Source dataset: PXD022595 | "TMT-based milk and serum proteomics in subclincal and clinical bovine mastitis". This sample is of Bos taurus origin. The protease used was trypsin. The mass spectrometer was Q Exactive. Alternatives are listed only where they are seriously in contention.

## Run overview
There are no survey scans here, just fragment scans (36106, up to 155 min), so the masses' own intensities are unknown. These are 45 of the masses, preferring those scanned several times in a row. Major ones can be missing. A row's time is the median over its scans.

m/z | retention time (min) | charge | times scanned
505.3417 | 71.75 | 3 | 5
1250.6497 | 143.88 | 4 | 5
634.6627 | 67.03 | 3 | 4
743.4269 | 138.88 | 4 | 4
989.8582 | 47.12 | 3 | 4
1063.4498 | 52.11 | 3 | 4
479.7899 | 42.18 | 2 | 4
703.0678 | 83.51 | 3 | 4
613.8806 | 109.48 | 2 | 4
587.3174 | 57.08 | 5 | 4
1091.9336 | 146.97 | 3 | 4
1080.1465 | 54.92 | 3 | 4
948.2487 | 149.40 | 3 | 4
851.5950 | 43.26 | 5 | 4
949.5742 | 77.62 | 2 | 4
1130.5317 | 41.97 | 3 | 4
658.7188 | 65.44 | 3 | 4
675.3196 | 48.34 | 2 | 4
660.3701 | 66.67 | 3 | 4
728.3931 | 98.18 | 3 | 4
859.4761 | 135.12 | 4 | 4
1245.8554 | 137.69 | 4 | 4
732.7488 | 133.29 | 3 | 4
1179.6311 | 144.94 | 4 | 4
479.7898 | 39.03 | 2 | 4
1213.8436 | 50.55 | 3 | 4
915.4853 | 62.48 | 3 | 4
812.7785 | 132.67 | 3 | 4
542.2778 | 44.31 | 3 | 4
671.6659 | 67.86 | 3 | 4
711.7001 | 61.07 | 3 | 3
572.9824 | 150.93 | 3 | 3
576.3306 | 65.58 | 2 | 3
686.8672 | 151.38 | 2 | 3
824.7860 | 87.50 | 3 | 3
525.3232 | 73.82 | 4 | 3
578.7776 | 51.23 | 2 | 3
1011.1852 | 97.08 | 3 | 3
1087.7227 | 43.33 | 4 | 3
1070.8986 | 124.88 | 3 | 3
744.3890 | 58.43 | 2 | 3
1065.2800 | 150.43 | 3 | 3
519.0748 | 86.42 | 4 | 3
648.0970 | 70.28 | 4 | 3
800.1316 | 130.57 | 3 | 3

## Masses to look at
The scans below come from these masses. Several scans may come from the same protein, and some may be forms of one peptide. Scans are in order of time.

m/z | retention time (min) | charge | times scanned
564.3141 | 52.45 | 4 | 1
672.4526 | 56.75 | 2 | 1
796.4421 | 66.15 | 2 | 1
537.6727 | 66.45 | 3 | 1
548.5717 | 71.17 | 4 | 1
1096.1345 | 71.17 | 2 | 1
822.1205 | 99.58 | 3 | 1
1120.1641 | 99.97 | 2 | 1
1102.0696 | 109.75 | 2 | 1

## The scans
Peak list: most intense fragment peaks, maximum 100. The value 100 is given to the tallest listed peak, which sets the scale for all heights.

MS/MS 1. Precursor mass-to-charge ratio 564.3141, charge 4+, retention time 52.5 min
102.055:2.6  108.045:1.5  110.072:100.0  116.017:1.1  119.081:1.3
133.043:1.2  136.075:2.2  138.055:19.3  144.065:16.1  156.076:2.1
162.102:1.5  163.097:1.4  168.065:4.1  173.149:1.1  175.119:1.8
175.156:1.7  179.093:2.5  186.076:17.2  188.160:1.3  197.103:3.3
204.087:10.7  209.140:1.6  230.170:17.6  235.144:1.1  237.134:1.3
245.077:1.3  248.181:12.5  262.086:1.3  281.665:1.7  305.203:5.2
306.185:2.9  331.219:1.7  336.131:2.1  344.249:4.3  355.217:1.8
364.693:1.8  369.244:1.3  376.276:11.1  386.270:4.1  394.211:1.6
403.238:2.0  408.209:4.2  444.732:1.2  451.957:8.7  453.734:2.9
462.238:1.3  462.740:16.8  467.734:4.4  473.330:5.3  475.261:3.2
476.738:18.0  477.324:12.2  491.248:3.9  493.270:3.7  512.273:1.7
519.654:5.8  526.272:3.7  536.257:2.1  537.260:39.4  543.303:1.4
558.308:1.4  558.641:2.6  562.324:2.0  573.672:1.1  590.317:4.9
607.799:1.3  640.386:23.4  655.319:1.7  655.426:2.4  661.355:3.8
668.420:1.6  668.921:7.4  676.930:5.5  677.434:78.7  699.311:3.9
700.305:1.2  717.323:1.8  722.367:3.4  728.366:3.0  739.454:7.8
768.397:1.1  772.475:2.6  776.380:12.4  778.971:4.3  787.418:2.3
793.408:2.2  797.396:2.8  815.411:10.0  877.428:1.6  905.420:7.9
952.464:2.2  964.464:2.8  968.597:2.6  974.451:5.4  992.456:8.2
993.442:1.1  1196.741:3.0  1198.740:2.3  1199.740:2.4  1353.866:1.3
Identified fragments: none
Candidate: no reliable match

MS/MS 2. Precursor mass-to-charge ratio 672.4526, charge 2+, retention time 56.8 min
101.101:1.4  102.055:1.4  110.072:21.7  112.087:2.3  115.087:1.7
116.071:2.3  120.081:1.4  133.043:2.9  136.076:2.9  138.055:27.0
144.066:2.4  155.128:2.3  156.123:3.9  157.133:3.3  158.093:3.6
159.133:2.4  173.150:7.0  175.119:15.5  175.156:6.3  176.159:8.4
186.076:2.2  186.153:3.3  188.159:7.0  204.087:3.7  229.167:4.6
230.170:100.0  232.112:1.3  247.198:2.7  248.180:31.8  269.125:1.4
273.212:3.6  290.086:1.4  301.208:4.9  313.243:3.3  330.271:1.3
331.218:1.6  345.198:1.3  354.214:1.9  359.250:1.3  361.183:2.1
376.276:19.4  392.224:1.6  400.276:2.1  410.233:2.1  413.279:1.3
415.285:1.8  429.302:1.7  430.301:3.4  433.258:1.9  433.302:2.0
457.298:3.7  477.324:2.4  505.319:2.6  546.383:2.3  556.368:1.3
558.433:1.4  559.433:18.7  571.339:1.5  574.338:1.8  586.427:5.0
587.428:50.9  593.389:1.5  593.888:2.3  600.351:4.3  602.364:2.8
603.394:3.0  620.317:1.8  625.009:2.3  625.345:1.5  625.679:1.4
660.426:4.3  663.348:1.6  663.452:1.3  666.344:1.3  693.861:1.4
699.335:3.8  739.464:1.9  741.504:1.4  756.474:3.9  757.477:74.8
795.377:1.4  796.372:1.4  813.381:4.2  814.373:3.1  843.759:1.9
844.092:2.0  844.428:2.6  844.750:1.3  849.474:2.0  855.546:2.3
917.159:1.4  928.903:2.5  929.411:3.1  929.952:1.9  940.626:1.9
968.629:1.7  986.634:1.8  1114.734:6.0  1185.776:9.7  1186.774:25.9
Identified fragments: y1 +K(tmt) 376.276 | y3 +GL 546.383 | y5 +GG 660.426 | y6 +P 757.477 | b1 +(tmt)-K(tmt) 587.428 | b3 +PG 741.504 | b5 +GG 855.546 | b6 +L 968.629 | y1-NH3 359.250 | a1 559.433 | precursor-H2O^2 663.452 | internal PGGG 269.125 | tag ion 230.170
Candidate: (tmt)-K(tmt)PGGGLK(tmt)
Assignment confidence: 0.99
From: Inter-alpha-trypsin inhibitor heavy chain H4 (ITIH4, Q3T052)

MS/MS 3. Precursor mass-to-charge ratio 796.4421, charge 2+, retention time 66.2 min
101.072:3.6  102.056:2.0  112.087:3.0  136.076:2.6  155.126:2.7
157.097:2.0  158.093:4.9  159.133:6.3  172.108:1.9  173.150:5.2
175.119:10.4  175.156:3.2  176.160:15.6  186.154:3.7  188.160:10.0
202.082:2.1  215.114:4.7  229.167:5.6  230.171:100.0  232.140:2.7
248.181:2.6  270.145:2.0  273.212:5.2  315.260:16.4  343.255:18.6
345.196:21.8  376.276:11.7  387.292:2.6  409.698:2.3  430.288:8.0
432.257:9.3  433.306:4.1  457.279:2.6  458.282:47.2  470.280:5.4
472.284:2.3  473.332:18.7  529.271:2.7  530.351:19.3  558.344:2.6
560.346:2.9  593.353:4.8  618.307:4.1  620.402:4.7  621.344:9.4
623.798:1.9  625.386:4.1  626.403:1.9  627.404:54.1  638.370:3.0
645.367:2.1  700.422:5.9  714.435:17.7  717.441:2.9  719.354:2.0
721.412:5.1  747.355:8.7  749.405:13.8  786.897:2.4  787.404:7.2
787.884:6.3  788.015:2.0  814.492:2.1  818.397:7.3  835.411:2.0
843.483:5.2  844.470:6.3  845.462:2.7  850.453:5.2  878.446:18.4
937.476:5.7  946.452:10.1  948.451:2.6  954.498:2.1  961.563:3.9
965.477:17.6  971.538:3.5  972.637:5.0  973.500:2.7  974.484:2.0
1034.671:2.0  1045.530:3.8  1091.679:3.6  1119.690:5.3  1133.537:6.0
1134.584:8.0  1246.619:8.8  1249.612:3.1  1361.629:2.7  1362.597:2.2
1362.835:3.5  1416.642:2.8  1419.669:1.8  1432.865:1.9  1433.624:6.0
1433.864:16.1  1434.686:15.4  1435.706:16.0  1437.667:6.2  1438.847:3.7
Identified fragments: y1 +K(tmt) 376.276 | y3 +PG 530.351 | y4 +P 627.404 | y5 +S 714.435 | y6 +E 843.483 | y7 +Q 971.538 | b1 +(tmt)-L 343.255 | b2 +D 458.282 | b3 +Y 621.344 | b4 +Q 749.405 | b5 +E 878.446 | b6 +S 965.477 | b6-NH3 948.451 | a1 315.260 | a2 430.288 | a3 593.353 | a4 721.412 | a5 850.453 | imm(Q) 101.072 | imm(E) 102.056 | imm(Y) 136.076 | tag ion 230.171
Candidate: (tmt)-LDYQESPPGK(tmt)
Assignment confidence: 0.99
From: Inter-alpha-trypsin inhibitor heavy chain H4 (ITIH4, Q3T052)
Looks chimeric with: (tmt)-DIC(cam)EAQVNSLGR, 2+, precursor 795.91. Ions: y1 175.119 | y2 232.140 | y4 432.257 | y6 645.367 | b4 747.355 | b5 818.397 | y8 844.470 | b6 946.452 | y10 1133.537 | y11 1246.619

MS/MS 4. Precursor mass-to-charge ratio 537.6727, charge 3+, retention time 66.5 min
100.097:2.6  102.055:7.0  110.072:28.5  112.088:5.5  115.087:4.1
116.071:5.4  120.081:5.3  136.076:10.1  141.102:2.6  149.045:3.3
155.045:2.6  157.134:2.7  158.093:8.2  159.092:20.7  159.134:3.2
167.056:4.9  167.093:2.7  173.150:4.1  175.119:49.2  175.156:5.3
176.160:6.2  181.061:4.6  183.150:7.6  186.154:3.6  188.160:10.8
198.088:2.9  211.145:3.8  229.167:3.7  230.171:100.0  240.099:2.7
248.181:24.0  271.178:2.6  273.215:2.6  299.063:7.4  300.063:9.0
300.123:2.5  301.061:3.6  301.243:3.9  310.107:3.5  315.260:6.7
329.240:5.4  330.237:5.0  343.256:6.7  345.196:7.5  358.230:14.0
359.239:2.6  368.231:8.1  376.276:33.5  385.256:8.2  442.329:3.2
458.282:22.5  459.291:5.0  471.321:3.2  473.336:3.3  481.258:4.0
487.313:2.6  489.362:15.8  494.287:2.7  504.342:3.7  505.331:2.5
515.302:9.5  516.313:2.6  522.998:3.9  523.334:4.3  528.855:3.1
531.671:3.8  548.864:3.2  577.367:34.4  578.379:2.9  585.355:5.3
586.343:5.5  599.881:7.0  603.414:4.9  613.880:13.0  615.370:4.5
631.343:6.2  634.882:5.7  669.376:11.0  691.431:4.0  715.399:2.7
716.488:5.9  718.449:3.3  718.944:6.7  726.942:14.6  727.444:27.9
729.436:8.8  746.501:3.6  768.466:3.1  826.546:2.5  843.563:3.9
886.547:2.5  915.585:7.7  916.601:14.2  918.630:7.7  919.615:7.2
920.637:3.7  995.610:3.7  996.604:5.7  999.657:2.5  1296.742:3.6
Identified fragments: y1 +R 175.119 | y3 +PL 385.256 | y5 +TK(tmt) 843.563 | y7 +GV 999.657 | y9^2 +GP 577.367 | y10^2 +D 634.882 | b1 +(tmt)-L 343.256 | b2 +D 458.282 | b3 +G 515.302 | b5 +PG 669.376 | b8^2 +VTK(tmt) 613.880 | b10^2 +PL 718.944 | y1-NH3 158.093 | y2-NH3 271.178 | y3-NH3 368.231 | a1 315.260 | a3 487.313 | precursor-H2O^3 531.671 | imm(R-NH3) 112.088 | tag ion 230.171
Candidate: (tmt)-LDGPGVTK(tmt)PLR
Assignment confidence: 0.99
From: Coagulation factor XIII A chain (F13A1, F1MW44)

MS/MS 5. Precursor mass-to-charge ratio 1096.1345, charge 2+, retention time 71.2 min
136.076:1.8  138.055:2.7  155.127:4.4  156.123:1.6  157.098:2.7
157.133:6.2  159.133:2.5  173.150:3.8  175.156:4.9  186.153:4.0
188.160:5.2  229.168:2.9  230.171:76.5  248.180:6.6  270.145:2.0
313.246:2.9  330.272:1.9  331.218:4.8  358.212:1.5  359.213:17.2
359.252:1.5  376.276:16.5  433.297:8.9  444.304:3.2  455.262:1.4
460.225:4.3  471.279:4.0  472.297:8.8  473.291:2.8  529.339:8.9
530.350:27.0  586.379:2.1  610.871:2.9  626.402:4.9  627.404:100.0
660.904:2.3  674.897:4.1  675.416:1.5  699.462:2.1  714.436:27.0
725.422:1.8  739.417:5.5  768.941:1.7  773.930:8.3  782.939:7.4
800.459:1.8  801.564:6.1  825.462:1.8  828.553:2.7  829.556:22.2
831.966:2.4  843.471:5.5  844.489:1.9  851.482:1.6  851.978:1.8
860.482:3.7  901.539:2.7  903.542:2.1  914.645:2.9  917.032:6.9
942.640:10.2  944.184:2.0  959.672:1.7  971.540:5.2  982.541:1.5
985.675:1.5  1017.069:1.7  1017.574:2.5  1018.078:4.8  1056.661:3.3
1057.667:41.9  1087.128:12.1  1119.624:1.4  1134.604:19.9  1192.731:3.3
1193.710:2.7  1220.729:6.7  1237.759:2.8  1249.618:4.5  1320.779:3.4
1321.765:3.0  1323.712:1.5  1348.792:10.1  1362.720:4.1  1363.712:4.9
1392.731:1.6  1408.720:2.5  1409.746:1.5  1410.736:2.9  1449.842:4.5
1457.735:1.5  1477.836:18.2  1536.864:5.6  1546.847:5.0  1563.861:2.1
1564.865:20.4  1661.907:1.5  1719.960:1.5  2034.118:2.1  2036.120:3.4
Relative to scan 3, this peptide measures about 599.38 Da heavier. The peaks in common include scan 3's y1, y3, y4, y5, y6 and y7. Shifted by that mass: scan 3's b1 to 942.640 (b4 here), b2 to 1057.667 (b5 here), b3 to 1220.729 (b6 here), b4 to 1348.792 (b7 here), b5 to 1477.836 (b8 here).
Identified fragments: y1 +K(tmt) 376.276 | y2 +G 433.297 | y3 +P 530.350 | y4 +P 627.404 | y5 +S 714.436 | y6 +E 843.471 | y7 +Q 971.540 | y8 +Y 1134.604 | y9 +D 1249.618 | y10 +L 1362.720 | y11 +K(tmt) 1719.960 | y11^2 860.482 | y12^2 +L 917.032 | b1 +(tmt)-E 359.213 | b2 +L 472.297 | b3 +K(tmt) 829.556 | b4 +L 942.640 | b5 +D 1057.667 | b6 +Y 1220.729 | b6^2 610.871 | b7 +Q 1348.792 | b7^2 674.897 | b8 +E 1477.836 | b8^2 739.417 | b9 +S 1564.865 | b9^2 782.939 | b10 +P 1661.907 | y1-NH3 359.252 | y6-H2O 825.462 | y11-H2O^2 851.482 | y11-NH3^2 851.978 | b9-H2O 1546.847 | b9-H2O^2 773.930 | a1 331.218 | a2 444.304 | a3 801.564 | a4 914.645 | a6 1192.731 | a8 1449.842 | a9 1536.864 | precursor-H2O^2 1087.128 | internal K(tmt)LD 586.379 | internal LK(tmt)LD 699.462 | imm(Y) 136.076 | tag ion 230.171 | y10 M+1 1363.712
Candidate: (tmt)-ELK(tmt)LDYQESPPGK(tmt)
Assignment confidence: 0.99
From: Inter-alpha-trypsin inhibitor heavy chain H4 (ITIH4, Q3T052)

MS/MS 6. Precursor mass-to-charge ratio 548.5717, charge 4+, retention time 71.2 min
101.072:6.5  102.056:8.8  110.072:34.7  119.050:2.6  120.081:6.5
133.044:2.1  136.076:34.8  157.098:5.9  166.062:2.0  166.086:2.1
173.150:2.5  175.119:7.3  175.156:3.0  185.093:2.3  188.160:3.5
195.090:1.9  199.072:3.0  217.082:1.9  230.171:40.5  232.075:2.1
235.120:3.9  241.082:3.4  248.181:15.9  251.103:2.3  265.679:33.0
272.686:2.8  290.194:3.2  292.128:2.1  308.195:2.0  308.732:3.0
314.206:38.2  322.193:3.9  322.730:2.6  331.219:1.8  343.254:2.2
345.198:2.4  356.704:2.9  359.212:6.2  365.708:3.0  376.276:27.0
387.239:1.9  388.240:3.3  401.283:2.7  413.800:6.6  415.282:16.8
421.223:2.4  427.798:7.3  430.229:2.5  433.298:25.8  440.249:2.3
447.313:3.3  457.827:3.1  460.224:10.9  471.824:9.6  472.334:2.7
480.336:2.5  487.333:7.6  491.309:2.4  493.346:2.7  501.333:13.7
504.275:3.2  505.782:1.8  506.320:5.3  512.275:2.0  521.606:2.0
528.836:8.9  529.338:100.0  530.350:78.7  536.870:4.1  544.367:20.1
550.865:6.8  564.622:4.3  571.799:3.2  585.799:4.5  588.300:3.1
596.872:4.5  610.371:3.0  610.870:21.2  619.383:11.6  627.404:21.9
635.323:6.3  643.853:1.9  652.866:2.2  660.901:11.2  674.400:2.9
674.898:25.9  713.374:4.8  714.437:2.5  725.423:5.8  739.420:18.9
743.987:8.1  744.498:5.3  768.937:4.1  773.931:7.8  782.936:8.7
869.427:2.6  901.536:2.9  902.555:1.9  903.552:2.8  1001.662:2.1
The same neutral mass as scan 5, in a different charge state and at about the same time. Shared peaks include scan 5's b7^2, b8^2, b9^2, y1, y2, y3, y4 and y5.
Identified fragments: y1 +K(tmt) 376.276 | y2 +G 433.298 | y3 +P 530.350 | y3^2 265.679 | y4 +P 627.404 | y4^2 314.206 | y5 +S 714.437 | b1 +(tmt)-E 359.212 | b3^2 +LK(tmt) 415.282 | b4^2 +L 471.824 | b5^2 +D 529.338 | b6^2 +Y 610.870 | b7^2 +Q 674.898 | b8^2 +E 739.420 | b9^2 +S 782.936 | y4-NH3 610.371 | b9-H2O^2 773.931 | a1 331.219 | internal SP-CO 157.098 | internal SP 185.093 | internal ES-H2O 199.072 | internal ES 217.082 | internal YQ 292.128 | imm(Q) 101.072 | imm(E) 102.056 | imm(Y) 136.076 | tag ion 230.171
Candidate: (tmt)-ELK(tmt)LDYQESPPGK(tmt)
Assignment confidence: 0.99
From: Inter-alpha-trypsin inhibitor heavy chain H4 (ITIH4, Q3T052)

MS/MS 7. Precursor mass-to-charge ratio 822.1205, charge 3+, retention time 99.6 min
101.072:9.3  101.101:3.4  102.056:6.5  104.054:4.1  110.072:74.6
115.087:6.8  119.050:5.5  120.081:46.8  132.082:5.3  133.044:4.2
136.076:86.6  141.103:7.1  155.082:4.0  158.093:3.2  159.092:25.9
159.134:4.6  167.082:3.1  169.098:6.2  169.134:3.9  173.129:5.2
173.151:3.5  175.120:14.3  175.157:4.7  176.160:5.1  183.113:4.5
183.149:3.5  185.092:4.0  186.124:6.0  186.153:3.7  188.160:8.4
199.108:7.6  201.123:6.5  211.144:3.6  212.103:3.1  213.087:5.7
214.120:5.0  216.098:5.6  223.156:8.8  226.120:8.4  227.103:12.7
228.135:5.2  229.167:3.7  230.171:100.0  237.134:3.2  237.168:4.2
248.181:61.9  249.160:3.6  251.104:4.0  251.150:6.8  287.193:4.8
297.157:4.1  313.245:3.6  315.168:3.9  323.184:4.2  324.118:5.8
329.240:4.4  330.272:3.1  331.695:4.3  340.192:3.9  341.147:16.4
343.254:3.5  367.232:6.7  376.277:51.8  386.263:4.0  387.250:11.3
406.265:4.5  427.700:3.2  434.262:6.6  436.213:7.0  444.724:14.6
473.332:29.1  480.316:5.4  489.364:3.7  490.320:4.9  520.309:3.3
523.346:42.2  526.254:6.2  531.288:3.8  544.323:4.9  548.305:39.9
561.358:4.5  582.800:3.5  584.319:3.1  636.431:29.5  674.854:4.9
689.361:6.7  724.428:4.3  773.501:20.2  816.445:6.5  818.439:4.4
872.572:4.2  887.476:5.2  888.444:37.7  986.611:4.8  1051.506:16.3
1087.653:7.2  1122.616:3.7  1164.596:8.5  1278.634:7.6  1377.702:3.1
Identified fragments: y1 +K(tmt) 376.277 | y2 +F 523.346 | y3 +L 636.431 | y4 +H 773.501 | y4^2 387.250 | y5 +V 872.572 | y6 +N 986.611 | y7 +T 1087.653 | y7^2 544.323 | b1 +(tmt)-G 287.193 | b2 +F 434.262 | b3 +N 548.305 | b6 +PQD 888.444 | b7 +Y 1051.506 | b8 +L 1164.596 | b9 +N 1278.634 | b10 +V 1377.702 | a2 406.265 | a3 520.309 | precursor-NH3^3 816.445 | internal VT-CO 173.129 | internal VT-H2O 183.113 | internal NV-CO 186.124 | internal VT 201.123 | internal NP 212.103 | internal NV 214.120 | internal TN 216.098 | internal HL-CO 223.156 | internal PQ 226.120 | internal LN 228.135 | internal VH 237.134 | internal HL 251.150 | internal NVT-H2O 297.157 | internal NVT 315.168 | internal PQD 341.147 | imm(Q) 101.072 | imm(H) 110.072 | imm(F) 120.081 | imm(Y) 136.076 | tag ion 230.171
Candidate: (tmt)-GFNPQDYLNVTNVHLFK(tmt)
Assignment confidence: 0.99
From: Coagulation factor XIII A chain (F13A1, F1MW44)

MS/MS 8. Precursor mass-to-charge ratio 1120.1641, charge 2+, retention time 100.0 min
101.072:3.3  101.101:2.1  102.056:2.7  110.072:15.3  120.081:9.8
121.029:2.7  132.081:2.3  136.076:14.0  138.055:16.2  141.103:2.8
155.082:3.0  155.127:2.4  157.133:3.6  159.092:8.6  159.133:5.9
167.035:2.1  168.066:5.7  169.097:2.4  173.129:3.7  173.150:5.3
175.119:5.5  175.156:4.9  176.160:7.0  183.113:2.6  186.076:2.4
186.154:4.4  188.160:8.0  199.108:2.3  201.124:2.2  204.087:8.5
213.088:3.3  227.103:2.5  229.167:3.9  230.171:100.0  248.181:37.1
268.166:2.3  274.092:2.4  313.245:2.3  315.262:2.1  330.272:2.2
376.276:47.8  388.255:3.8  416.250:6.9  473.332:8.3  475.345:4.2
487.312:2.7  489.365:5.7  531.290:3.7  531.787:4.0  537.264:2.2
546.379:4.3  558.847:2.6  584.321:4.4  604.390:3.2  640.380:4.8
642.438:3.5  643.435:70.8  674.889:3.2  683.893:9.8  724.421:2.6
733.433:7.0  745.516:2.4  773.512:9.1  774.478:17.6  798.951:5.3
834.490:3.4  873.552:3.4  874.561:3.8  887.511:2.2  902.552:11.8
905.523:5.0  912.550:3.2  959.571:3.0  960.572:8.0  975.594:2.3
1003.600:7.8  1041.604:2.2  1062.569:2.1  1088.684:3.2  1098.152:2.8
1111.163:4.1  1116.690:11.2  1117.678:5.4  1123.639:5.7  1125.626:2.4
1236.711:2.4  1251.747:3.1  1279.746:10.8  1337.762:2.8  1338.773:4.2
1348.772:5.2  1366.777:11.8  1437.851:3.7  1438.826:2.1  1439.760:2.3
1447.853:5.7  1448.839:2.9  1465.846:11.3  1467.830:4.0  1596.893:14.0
Identified fragments: y1 +K(tmt) 376.276 | y2 +L 489.365 | y3 +G 546.379 | y4 +P 643.435 | y5 +M 774.478 | y6 +V 873.552 | y7 +S 960.572 | y8 +Y 1123.639 | y9 +L 1236.711 | y10 +T 1337.762 | y12^2 +K(tmt)E 912.550 | b1 +(tmt)-W 416.250 | b2 +K(tmt) 773.512 | b3 +E 902.552 | b4 +T 1003.600 | b5 +L 1116.690 | b6 +Y 1279.746 | b6^2 640.380 | b7 +S 1366.777 | b7^2 683.893 | b8 +V 1465.846 | b8^2 733.433 | b9 +M 1596.893 | b9^2 798.951 | b7-H2O 1348.772 | b7-H2O^2 674.889 | b8-H2O 1447.853 | b8-NH3 1448.839 | b8-H2O^2 724.421 | a1 388.255 | a2 745.516 | a3 874.561 | a5 1088.684 | a6 1251.747 | a8 1437.851 | precursor-H2O^2 1111.163 | internal PG 155.082 | internal PGL 268.166 | internal K(tmt)E 487.312 | imm(E) 102.056 | imm(Y) 136.076 | imm(W) 159.092 | tag ion 230.171 | y10 M+1 1338.773
Candidate: (tmt)-WK(tmt)ETLYSVMPGLK(tmt)
Assignment confidence: 0.99
From: Inter-alpha-trypsin inhibitor heavy chain H4 (ITIH4, Q3T052)

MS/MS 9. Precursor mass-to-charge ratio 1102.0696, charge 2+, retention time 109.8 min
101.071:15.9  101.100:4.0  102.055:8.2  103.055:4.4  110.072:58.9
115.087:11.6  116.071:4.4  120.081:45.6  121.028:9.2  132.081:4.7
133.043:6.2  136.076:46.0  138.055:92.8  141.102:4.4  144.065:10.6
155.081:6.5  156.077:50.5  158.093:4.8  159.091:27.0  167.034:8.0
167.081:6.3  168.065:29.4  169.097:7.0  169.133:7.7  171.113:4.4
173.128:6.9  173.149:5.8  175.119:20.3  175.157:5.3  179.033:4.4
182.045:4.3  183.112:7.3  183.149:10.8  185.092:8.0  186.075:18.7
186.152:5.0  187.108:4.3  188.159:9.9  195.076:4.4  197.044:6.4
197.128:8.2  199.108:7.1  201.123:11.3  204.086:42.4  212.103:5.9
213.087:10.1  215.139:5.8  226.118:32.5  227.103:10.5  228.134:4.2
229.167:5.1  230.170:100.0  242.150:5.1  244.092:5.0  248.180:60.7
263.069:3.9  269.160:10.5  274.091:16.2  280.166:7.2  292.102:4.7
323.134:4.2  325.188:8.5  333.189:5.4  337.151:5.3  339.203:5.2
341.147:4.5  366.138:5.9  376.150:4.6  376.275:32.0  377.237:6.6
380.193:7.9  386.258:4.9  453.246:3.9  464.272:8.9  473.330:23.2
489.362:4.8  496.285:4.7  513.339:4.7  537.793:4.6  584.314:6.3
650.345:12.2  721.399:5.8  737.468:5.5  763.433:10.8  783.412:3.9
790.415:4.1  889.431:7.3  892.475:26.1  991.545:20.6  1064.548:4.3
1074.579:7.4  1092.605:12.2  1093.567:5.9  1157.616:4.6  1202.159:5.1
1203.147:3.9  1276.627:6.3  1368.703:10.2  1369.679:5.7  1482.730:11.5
Identified fragments: y1 +H 156.077 | y2 +I 269.160 | y4 +VQ 496.285 | y6 +PQ 721.399 | b1 +(tmt)-F 377.237 | b2 +S 464.272 | b3 +W 650.345 | b4 +I 763.433 | b5 +E 892.475 | b6 +V 991.545 | b9 +TFE 1368.703 | b10 +N 1482.730 | y3-NH3 380.193 | b7-H2O 1074.579 | precursor-NH3^2 1093.567 | internal ENP-H2O 323.134 | internal PQV 325.188 | internal ENP 341.147 | internal PQVQ 453.246 | imm(Q) 101.071 | imm(E) 102.055 | imm(H) 110.072 | imm(F) 120.081 | imm(W) 159.091 | tag ion 230.170
Candidate: (tmt)-FSWIEVTFENPQVQIH
Assignment confidence: 0.99
From: Inter-alpha-trypsin inhibitor heavy chain H4 (ITIH4, Q3T052)

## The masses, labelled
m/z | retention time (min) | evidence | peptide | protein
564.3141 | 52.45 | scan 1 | unknown | -
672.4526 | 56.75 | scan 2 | (tmt)-K(tmt)PGGGLK(tmt) | ITIH4
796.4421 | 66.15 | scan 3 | (tmt)-LDYQESPPGK(tmt) | ITIH4
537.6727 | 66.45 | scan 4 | (tmt)-LDGPGVTK(tmt)PLR | F13A1
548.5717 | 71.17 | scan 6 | (tmt)-ELK(tmt)LDYQESPPGK(tmt) | ITIH4
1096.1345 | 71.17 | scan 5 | (tmt)-ELK(tmt)LDYQESPPGK(tmt) | ITIH4
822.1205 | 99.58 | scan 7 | (tmt)-GFNPQDYLNVTNVHLFK(tmt) | F13A1
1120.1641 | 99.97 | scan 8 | (tmt)-WK(tmt)ETLYSVMPGLK(tmt) | ITIH4
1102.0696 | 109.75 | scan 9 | (tmt)-FSWIEVTFENPQVQIH | ITIH4

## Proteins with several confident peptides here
- Scans 2, 3, 5, 6, 8 and 9: 5 peptides of Inter-alpha-trypsin inhibitor heavy chain H4 (ITIH4, Q3T052). These scans cover residues 637-643, 766-781, 800-812 and 895-907 of its 916 residues.
- Scans 4 and 7: 2 peptides of Coagulation factor XIII A chain (F13A1, F1MW44). These scans cover residues 39-55 and 668-678 of its 732 residues.